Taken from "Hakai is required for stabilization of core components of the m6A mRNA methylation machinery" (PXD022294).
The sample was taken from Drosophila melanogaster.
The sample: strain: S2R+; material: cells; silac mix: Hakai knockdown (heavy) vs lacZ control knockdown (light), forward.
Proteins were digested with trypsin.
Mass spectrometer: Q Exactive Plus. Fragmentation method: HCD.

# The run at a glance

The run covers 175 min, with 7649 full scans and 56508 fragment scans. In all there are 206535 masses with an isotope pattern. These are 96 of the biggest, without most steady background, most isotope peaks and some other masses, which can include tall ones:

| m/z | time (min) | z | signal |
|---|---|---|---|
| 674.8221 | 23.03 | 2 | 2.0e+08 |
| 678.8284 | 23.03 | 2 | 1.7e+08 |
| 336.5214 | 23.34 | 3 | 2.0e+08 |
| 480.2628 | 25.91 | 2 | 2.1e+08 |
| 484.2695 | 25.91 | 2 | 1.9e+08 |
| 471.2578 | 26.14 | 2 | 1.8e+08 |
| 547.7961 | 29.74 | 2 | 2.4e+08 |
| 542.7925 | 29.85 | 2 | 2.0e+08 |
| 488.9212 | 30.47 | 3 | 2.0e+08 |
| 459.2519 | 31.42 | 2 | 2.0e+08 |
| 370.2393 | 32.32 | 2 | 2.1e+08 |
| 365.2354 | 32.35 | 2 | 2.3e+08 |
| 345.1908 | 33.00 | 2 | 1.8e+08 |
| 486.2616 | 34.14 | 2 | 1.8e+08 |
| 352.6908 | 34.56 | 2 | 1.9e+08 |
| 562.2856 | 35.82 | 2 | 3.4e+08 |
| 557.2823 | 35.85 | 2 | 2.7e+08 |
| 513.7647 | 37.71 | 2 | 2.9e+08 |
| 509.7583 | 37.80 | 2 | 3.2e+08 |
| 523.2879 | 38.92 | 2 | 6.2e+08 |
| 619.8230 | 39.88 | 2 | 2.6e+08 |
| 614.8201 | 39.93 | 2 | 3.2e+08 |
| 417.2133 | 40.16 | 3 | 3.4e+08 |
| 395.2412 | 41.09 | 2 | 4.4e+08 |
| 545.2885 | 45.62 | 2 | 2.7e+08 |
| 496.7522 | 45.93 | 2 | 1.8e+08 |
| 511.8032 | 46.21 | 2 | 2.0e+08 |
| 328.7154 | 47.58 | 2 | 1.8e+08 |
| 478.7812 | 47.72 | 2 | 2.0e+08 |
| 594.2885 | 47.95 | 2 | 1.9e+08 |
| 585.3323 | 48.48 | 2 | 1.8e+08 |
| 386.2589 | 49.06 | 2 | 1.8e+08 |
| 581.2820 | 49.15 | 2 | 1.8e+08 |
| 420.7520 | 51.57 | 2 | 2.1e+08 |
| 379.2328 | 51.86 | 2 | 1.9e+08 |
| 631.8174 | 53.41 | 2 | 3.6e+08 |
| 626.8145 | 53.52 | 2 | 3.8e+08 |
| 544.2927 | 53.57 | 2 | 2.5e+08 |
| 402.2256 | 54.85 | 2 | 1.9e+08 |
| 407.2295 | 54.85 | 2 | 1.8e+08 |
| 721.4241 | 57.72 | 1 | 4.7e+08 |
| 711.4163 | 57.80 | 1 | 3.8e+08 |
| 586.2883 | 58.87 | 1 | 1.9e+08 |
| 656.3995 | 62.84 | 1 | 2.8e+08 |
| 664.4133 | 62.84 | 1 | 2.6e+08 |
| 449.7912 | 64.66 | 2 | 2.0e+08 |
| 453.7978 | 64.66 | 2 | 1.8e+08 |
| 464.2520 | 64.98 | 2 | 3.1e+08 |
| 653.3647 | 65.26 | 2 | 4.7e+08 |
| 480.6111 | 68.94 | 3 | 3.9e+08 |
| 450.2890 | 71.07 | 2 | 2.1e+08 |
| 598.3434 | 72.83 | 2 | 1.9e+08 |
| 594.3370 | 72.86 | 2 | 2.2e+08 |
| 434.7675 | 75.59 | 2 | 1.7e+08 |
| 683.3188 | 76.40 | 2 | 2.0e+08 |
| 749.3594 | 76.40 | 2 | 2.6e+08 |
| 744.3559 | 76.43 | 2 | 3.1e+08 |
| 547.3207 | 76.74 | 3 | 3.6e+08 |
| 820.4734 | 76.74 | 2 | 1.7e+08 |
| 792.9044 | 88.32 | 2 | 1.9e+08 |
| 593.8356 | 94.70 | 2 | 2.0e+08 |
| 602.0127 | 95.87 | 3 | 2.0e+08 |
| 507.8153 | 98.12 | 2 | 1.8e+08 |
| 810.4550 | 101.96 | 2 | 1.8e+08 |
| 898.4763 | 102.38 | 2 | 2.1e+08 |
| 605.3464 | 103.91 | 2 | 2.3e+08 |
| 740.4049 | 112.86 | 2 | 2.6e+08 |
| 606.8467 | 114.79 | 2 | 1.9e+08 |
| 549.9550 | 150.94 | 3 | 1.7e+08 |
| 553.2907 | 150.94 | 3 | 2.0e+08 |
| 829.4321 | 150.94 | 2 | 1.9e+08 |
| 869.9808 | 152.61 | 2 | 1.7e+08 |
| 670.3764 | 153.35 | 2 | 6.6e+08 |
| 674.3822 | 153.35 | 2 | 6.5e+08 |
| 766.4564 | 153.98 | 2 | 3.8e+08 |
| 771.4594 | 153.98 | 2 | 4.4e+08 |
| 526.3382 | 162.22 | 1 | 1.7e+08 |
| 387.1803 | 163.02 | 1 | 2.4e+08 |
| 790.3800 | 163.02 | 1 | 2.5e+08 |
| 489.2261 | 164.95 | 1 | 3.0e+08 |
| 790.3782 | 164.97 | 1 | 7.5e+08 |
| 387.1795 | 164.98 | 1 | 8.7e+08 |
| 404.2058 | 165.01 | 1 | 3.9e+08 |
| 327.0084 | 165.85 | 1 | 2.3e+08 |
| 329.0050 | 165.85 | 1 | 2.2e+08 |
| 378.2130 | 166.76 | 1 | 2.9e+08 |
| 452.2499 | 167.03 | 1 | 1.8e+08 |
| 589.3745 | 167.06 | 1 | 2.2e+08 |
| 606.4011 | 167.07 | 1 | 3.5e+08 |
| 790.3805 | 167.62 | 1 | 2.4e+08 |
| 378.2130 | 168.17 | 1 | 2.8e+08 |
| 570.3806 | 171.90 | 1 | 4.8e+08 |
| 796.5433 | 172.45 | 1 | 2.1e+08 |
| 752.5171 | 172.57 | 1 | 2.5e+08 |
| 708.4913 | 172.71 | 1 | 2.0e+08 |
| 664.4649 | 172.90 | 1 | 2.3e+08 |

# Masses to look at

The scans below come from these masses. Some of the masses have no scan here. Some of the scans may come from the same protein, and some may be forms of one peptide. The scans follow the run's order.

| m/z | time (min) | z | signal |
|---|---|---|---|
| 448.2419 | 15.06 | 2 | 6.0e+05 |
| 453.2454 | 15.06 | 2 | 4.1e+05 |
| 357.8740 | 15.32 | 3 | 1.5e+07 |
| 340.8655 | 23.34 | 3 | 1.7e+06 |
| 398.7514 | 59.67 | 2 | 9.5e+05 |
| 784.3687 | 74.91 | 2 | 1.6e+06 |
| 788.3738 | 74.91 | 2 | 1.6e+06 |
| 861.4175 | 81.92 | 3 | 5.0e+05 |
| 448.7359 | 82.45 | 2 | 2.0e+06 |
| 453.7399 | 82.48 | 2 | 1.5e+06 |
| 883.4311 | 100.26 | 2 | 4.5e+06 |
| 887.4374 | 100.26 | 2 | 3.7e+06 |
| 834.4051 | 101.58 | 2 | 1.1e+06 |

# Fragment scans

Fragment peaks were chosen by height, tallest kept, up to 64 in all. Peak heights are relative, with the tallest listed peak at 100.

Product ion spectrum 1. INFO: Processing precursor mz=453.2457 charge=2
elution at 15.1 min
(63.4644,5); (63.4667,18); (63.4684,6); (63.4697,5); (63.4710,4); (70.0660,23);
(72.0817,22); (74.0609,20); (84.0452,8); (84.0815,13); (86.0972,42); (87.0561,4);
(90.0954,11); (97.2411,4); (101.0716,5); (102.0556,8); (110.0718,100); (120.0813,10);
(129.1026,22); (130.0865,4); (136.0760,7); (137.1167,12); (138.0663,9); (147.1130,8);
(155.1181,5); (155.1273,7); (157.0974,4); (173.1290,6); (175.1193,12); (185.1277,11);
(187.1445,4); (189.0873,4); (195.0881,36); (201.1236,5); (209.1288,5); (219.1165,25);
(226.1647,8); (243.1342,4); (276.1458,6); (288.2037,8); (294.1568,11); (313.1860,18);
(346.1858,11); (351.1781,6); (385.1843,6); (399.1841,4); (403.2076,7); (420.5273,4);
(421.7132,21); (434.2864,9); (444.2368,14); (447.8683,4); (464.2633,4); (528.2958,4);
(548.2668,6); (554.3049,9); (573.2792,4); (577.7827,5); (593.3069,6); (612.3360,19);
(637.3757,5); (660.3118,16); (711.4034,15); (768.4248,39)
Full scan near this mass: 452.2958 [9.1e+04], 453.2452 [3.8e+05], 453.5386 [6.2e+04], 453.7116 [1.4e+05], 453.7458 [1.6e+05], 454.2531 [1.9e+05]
Candidate: HGVGIEQR[+10.0083]
Probability correct: 99%
Also possible: -
What each peak is: imm(H) 110.0718 | imm(L/I) 86.0972 | y7 768.4248 | b2 195.0881 | GV-CO internal 129.1026 | imm(V) 72.0817 | y5 612.3360 | y2 313.1860 | y6 711.4034 | p-H2O++ 444.2368 | y1 185.1277 | b3 294.1568 | imm(E) 102.0556 | imm(E-H2O) 84.0452 | b6 593.3069 | b3-H2O 276.1458 | b4 351.1781 | imm(Q) 101.0716 | GV internal 157.0974 | IE internal 243.1342 | b5 464.2633

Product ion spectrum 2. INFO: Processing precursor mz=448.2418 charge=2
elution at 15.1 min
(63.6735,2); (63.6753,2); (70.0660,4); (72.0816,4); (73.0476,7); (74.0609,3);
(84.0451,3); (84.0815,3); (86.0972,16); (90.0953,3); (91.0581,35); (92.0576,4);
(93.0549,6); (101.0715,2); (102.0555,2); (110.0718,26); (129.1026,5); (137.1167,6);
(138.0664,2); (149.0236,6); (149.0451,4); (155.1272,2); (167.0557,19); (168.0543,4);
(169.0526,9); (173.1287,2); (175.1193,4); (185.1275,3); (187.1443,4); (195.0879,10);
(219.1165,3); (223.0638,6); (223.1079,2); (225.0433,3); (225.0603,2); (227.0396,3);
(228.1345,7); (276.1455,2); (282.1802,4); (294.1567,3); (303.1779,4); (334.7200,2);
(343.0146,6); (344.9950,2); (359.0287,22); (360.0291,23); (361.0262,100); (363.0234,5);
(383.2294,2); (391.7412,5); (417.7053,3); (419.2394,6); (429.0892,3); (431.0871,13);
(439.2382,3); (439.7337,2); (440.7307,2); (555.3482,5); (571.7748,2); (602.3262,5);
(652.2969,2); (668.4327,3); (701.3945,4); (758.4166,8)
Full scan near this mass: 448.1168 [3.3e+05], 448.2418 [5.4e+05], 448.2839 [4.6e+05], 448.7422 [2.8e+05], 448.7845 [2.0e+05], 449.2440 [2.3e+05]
Against scan 1, the neutral mass is about 10.01 Da lighter. The peaks in common include scan 1's b2 and b3. Shifted by that mass: scan 1's y1 to 175.1193, y2 to 303.1779, y5 to 602.3262, y6 to 701.3945, y7 to 758.4166.
Candidate: HGVGIEQR
Probability correct: 99%
Also possible: -
What each peak is: imm(H) 110.0718 | imm(L/I) 86.0972 | b2 195.0879 | y7 758.4166 | y5 602.3262 | y2 303.1779 | y6 701.3945 | y1 175.1193 | imm(V) 72.0816 | b3 294.1567 | imm(E-H2O) 84.0451 | p-H2O++ 439.2382 | imm(Q) 101.0715 | b3-H2O 276.1455 | imm(E) 102.0555

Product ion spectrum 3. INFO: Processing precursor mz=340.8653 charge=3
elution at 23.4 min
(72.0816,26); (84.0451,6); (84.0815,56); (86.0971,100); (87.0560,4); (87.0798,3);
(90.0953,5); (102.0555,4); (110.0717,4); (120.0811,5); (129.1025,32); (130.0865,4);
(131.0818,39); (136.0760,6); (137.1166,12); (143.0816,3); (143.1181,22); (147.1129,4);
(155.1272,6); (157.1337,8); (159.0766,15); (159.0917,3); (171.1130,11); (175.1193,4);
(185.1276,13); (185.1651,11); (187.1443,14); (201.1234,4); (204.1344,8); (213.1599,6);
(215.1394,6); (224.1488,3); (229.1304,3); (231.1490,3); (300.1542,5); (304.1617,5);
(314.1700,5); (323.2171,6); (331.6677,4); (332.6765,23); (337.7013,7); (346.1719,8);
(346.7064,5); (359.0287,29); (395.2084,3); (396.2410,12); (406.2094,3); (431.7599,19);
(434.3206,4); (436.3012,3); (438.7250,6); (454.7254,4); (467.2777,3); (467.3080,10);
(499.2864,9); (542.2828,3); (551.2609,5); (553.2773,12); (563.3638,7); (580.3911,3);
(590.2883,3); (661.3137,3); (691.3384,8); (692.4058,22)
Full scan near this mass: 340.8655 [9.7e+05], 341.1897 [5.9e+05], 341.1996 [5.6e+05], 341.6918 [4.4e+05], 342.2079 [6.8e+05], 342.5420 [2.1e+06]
Candidate: AVASEEIK[+8.0142]R[+10.0083]
Probability correct: 35%
Also possible: another sequence or form - 65%
What each peak is: imm(L/I) 86.0971 | imm(V) 72.0816 | y5 692.4058 | a2 143.1181 | y1 185.1276 | b2 171.1130 | y4 563.3638 | y5-H2O++ 337.7013 | imm(E-H2O) 84.0451 | y5++ 346.7064 | imm(E) 102.0555 | y3 434.3206

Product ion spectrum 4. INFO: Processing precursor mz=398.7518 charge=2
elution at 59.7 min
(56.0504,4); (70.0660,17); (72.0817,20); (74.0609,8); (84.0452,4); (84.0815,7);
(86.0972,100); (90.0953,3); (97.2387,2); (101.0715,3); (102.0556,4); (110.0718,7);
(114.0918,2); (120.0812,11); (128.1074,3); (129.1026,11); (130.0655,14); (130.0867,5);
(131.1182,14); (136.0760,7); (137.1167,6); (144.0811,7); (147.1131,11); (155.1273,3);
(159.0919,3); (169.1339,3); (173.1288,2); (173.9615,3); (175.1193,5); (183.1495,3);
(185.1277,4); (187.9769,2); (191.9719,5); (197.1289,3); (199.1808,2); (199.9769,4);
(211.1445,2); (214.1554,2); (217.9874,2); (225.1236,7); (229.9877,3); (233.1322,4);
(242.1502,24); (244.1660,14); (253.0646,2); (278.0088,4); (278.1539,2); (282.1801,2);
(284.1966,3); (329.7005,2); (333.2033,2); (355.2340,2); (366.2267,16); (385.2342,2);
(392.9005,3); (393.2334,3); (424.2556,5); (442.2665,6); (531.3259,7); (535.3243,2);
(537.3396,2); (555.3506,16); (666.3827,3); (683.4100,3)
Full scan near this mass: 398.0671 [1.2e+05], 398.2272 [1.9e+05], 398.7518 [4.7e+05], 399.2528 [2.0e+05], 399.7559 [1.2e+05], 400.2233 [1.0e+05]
Candidate: LQLPTPK
Probability correct: 98%
Also possible: -
What each peak is: imm(L/I) 86.0972 | b2 242.1502 | imm(P) 70.0660 | y5 555.3506 | y2 244.1660 | y1 147.1131 | y1-H2O 129.1026 | imm(T) 74.0609 | imm(K-NH3) 84.0815 | b2-NH3 225.1236 | y4 442.2665 | y4-H2O 424.2556 | y1-NH3 130.0867 | imm(Q-NH3) 84.0452 | imm(Q) 101.0715 | y6-NH3 666.3827 | y6 683.4100 | LP-CO internal 183.1495 | y6-H2O++ 333.2033 | b3 355.2340 | LP internal 211.1445 | a2 214.1554 | b5-H2O 535.3243 | y5-H2O 537.3396

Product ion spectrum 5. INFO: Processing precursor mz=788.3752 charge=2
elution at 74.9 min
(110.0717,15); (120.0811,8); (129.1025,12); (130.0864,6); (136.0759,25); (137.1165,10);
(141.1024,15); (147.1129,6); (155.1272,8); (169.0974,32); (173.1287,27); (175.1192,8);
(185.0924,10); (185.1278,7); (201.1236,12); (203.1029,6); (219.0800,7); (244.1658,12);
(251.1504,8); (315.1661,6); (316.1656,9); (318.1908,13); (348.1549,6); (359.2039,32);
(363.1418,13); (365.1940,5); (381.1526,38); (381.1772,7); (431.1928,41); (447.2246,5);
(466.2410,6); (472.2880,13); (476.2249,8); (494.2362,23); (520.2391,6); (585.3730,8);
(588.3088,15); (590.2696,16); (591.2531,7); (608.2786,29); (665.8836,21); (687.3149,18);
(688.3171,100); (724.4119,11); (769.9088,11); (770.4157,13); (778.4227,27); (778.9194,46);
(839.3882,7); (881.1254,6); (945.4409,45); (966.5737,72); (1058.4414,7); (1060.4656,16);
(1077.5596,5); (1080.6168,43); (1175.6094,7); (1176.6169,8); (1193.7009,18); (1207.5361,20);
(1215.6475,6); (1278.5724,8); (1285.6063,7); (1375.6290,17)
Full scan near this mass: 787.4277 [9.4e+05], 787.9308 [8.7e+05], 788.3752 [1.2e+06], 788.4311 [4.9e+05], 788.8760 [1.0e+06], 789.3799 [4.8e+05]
Candidate: TVPAFDPAEQSDYK[+8.0142]
Probability correct: 99%
Also possible: -
What each peak is: y12++ 688.3171 | y8 945.4409 | PAFD internal 431.1928 | a2 173.1287 | imm(Y) 136.0759 | y10 1207.5361 | y12 1375.6290 | y9 1060.4656 | y2 318.1908 | b2 201.1236 | y1-H2O 137.1165 | PAF internal 316.1656 | y1 155.1272 | imm(F) 120.0811 | y11 1278.5724

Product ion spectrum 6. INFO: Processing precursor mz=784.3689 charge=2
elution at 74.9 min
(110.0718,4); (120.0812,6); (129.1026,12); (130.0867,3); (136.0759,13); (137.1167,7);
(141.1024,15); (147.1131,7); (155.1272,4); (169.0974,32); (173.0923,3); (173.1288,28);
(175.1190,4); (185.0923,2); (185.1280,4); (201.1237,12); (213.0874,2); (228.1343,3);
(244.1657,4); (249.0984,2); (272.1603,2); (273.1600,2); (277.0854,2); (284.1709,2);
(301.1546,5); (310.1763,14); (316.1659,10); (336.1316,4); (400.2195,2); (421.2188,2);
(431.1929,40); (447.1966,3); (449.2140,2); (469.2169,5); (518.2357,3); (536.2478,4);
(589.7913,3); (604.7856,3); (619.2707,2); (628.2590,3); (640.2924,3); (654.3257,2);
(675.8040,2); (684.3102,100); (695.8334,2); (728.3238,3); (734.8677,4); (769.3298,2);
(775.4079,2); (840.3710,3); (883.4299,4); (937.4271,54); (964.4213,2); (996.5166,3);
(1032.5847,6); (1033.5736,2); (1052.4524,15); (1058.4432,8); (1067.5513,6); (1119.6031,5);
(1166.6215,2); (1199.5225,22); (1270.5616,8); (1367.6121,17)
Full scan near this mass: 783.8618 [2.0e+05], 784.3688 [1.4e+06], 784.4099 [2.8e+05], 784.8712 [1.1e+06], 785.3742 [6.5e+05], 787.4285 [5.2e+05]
Relative to scan 5, this peptide measures about 8.01 Da lighter. The peaks in common include that scan's b2. Shifted by that mass: that scan's y1 to 147.1131, y2 to 310.1763, y8 to 937.4271, y9 to 1052.4524, y10 to 1199.5225.
Candidate: TVPAFDPAEQSDYK
Probability correct: 99%
Also possible: -
What each peak is: y12++ 684.3102 | y8 937.4271 | PAFD internal 431.1929 | PA internal 169.0974 | a2 173.1288 | y10 1199.5225 | y12 1367.6121 | y9 1052.4524 | PA-CO internal 141.1024 | y2 310.1763 | imm(Y) 136.0759 | b2 201.1237 | y1-H2O 129.1026 | PAF internal 316.1659 | y11 1270.5616 | y1 147.1131 | imm(F) 120.0812 | y8++ 469.2169 | y1-NH3 130.0867 | y5 640.2924 | y7 840.3710 | PAEQSD internal 628.2590 | DP internal 213.0874 | DP-CO internal 185.0923 | y6 769.3298

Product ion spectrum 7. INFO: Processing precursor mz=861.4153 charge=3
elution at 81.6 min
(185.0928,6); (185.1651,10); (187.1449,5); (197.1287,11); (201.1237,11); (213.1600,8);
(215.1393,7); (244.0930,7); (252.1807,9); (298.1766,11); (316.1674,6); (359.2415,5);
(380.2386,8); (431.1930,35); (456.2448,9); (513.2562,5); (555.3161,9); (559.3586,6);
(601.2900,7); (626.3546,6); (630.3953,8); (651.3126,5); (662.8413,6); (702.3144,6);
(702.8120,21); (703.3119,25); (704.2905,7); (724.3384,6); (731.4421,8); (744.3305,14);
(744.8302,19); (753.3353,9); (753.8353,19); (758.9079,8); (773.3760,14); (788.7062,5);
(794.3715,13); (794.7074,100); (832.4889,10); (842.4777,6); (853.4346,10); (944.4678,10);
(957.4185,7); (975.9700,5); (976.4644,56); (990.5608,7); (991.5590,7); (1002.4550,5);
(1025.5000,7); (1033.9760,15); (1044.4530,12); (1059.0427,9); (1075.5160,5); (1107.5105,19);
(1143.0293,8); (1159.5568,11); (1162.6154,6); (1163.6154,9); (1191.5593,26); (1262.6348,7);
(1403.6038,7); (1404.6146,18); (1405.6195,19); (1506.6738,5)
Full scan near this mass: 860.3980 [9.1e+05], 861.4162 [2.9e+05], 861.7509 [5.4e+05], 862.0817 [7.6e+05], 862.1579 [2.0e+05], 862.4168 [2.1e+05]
Against scan 6, the neutral mass is about 1014.50 Da heavier. The peaks in common include that scan's b2. Moved by the same mass, divided by the ion's charge: scan 6's y8++ to 976.4644 (y16++ here), y12++ to 1191.5593 (y20++ here).
Candidate: TVPAFDPAEQSDYK[+8.0142]HM[+15.9949]FVDQPK[+8.0142]
Probability correct: 90%
Also possible: -
What each peak is: y20+++ 794.7074 | y16++ 976.4644 | PAFD internal 431.1930 | y20++ 1191.5593 | y18++ 1107.5105 | y17++ 1033.9760 | b3 298.1766 | b2 201.1237 | y20-CH4SO++ 1159.5568 | y16-CH4SO++ 944.4678 | y2 252.1807 | y3 380.2386 | y19++ 1143.0293 | b13-H2O 1403.6038 | y8 1025.5000 | PAF internal 316.1674 | y10++ 662.8413 | y18-CH4SO++ 1075.5160 | y8++ 513.2562

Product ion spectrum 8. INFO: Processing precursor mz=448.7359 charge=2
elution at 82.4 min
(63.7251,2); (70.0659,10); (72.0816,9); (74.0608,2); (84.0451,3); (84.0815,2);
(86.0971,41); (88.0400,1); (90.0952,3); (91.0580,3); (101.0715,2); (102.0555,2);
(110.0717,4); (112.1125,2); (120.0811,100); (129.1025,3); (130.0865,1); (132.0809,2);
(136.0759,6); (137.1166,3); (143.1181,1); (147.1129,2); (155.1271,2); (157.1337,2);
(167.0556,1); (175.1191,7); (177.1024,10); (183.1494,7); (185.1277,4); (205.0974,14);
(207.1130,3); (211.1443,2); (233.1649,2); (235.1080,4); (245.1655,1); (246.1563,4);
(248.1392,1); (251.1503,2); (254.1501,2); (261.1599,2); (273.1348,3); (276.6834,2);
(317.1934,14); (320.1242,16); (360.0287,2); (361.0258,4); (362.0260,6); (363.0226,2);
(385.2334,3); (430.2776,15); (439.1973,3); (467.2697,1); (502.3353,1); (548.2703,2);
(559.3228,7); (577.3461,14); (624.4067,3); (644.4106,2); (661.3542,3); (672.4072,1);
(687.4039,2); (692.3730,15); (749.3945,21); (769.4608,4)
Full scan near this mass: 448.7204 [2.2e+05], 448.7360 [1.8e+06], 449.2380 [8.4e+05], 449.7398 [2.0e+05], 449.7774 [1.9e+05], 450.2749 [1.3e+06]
Candidate: FGDFLAAR
Probability correct: 99%
Also possible: -
What each peak is: imm(F) 120.0811 | imm(L/I) 86.0971 | y7 749.3945 | b3 320.1242 | y4 430.2776 | y6 692.3730 | b2 205.0974 | y3 317.1934 | y5 577.3461 | a2 177.1024 | y1 175.1191 | LA internal 185.1277 | y2 246.1563 | LA-CO internal 157.1337 | FL-CO internal 233.1649 | FL internal 261.1599 | imm(D) 88.0400

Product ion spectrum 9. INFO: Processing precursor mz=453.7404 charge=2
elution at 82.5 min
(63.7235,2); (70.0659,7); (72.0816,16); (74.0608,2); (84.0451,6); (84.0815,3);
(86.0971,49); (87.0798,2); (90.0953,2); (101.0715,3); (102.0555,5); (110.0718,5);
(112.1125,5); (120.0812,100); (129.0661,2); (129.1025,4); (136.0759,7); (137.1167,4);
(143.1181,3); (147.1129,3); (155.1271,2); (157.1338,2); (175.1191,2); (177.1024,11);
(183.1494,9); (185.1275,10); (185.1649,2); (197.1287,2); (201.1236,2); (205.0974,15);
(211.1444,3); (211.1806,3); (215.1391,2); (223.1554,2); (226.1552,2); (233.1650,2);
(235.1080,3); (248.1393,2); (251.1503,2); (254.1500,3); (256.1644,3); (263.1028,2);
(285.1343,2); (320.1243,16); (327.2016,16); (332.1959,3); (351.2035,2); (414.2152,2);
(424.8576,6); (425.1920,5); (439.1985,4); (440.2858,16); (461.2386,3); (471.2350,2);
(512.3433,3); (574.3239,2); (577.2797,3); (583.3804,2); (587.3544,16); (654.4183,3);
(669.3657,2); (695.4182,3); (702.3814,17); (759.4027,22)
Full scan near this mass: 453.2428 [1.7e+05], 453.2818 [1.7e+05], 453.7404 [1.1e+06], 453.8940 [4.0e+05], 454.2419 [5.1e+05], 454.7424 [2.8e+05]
Compared with scan 8, the neutral mass is about 10.01 Da heavier. The peaks in common include that scan's b2 and b3. Moved by the same mass: scan 8's y1 to 185.1275, y2 to 256.1644, y3 to 327.2016, y4 to 440.2858, y5 to 587.3544.
Candidate: FGDFLAAR[+10.0083]
Probability correct: 99%
Also possible: -
What each peak is: imm(F) 120.0812 | imm(L/I) 86.0971 | y7 759.4027 | y6 702.3814 | y5 587.3544 | y4 440.2858 | b3 320.1243 | y3 327.2016 | b2 205.0974 | a2 177.1024 | y1 185.1275 | FLA internal 332.1959 | y2 256.1644 | DF-CO internal 235.1080 | DF internal 263.1028

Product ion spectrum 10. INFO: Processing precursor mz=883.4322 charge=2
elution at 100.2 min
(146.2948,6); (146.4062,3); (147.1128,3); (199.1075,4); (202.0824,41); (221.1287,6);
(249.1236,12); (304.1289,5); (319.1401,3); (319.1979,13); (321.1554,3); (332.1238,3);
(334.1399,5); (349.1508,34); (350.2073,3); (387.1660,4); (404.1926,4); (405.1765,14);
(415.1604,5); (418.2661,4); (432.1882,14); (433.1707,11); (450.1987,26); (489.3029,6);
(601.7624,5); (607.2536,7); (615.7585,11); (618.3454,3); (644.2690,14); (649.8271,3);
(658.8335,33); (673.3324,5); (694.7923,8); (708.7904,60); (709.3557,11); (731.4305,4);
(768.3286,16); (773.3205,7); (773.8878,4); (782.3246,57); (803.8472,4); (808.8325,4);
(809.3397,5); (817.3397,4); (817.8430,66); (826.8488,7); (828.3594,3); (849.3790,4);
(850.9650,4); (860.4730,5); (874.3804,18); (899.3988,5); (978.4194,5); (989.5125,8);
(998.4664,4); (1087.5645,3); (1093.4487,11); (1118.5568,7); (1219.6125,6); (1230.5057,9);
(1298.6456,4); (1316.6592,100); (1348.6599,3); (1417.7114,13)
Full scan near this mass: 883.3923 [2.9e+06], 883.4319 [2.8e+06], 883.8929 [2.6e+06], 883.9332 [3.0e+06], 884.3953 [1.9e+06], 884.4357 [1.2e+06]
Candidate: SNFTPTEEELEAVTAK
Probability correct: 99%
Also possible: -
What each peak is: y12 1316.6592 | b2 202.0824 | b3 349.1508 | y12++ 658.8335 | b4 450.1987 | b4-H2O 432.1882 | y13 1417.7114 | y3 319.1979 | FT internal 249.1236 | y13++ 709.3557 | b4-NH3 433.1707 | y9 989.5125 | y10 1118.5568 | y5 489.3029 | y11 1219.6125 | FT-CO internal 221.1287 | y8 860.4730 | y4 418.2661 | y7 731.4305 | y12-H2O 1298.6456 | y14-H2O++ 773.8878 | TP internal 199.1075 | y6 618.3454 | a3 321.1554 | y1 147.1128 | y12-H2O++ 649.8271 | b3-NH3 332.1238

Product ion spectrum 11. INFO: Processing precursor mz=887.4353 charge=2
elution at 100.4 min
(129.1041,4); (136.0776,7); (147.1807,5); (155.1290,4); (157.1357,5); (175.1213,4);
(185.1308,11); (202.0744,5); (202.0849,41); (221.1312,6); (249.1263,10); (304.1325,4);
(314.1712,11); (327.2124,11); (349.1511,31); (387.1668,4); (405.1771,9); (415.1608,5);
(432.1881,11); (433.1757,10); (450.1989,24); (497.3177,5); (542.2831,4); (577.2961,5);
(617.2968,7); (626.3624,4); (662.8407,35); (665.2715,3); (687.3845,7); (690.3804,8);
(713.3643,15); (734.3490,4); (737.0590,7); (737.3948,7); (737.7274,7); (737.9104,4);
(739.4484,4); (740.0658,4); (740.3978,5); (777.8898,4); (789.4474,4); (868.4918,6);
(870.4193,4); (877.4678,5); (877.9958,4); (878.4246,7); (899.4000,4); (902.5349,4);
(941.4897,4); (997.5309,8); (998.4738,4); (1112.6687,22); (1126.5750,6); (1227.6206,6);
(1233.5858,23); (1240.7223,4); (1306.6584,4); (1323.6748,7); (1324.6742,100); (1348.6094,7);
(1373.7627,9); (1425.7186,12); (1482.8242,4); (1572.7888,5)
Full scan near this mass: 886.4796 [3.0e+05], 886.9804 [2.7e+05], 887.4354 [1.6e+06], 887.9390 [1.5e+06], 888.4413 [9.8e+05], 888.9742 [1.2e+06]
Relative to scan 10, the neutral mass is about 8.01 Da heavier. Shared peaks include that scan's b2, b3 and b4. Shifted by that mass: scan 10's y3 to 327.2124, y5 to 497.3177, y6 to 626.3624, y7 to 739.4484, y8 to 868.4918.
Candidate: SNFTPTEEELEAVTAK[+8.0142]
Probability correct: 99%
Also possible: -
What each peak is: y12 1324.6742 | b2 202.0849 | y12++ 662.8407 | b3 349.1511 | b4 450.1989 | y13++ 713.3643 | y13 1425.7186 | LEA internal 314.1712 | y3 327.2124 | b4-H2O 432.1881 | b4-NH3 433.1757 | y9 997.5309 | p-H2O++ 878.4246 | y10 1126.5750 | y8 868.4918 | y11 1227.6206 | y5 497.3177 | y14 1572.7888 | y6 626.3624 | y7 739.4484 | y12-H2O 1306.6584 | y1 155.1290 | y14-H2O++ 777.8898

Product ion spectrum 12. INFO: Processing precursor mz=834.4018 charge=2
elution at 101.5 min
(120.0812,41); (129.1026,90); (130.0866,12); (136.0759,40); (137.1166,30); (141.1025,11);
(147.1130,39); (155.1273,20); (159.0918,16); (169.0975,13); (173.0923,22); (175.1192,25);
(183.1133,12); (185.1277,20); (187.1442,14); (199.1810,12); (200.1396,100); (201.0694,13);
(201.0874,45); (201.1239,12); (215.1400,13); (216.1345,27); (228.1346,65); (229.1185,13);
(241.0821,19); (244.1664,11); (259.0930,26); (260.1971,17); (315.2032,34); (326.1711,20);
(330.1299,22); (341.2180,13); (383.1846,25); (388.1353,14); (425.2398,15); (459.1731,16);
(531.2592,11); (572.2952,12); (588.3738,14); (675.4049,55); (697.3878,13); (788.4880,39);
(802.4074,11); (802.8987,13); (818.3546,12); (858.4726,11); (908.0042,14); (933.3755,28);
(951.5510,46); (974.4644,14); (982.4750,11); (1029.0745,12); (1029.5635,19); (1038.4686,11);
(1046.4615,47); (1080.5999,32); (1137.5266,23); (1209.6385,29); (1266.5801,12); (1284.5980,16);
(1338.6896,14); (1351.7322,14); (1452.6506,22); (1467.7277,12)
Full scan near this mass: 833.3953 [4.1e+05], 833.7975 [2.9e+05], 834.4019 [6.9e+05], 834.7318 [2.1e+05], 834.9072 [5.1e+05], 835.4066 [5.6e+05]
Candidate: SKWEYYDAM[+15.9949]AFLK
Probability correct: 60%
Also possible: another sequence or form - 40%
What each peak is: y1-H2O 129.1026 | imm(F) 120.0812 | imm(Y) 136.0759 | y1 147.1130 | b2 216.1345 | y9 1137.5266 | y11 1452.6506 | y2 260.1971 | imm(W) 159.0918 | y8 974.4644 | y10 1266.5801 | y1-NH3 130.0866 | b4 531.2592

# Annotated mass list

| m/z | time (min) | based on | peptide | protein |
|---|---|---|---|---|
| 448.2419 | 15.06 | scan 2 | HGVGIEQR | LD25551p (B3DN52) |
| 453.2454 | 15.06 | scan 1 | HGVGIEQR[+10.0083] | LD25551p (B3DN52) |
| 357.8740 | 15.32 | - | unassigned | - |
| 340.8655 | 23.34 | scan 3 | AVASEEIK[+8.0142]R[+10.0083] (only a guess) | LD25551p (B3DN52), if the peptide is right |
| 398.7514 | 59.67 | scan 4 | LQLPTPK | SD15916p (Q8MRX5) |
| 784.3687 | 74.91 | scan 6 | TVPAFDPAEQSDYK | ldbr |
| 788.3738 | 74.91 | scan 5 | TVPAFDPAEQSDYK[+8.0142] | ldbr |
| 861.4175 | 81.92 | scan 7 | TVPAFDPAEQSDYK[+8.0142]HM[+15.9949]FVDQPK[+8.0142] | ldbr |
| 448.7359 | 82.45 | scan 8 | FGDFLAAR | SD15916p (Q8MRX5) |
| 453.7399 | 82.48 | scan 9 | FGDFLAAR[+10.0083] | SD15916p (Q8MRX5) |
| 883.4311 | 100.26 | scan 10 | SNFTPTEEELEAVTAK | ldbr |
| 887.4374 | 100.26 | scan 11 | SNFTPTEEELEAVTAK[+8.0142] | ldbr |
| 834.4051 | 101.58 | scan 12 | SKWEYYDAM[+15.9949]AFLK (uncertain) | SD15916p (Q8MRX5), if the peptide is right |

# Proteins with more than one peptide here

- Scans 4, 8 and 9: 2 peptides of SD15916p (CG12768, Q8MRX5). These scans cover residues 294-300 and 399-406 of its 429 residues. Scan 12 may belong here too.
- Scans 5, 6, 7, 10 and 11: 3 peptides of Lariat debranching enzyme (ldbr, Q9VSD7). These scans cover residues 350-365 and 378-399 of its 534 residues.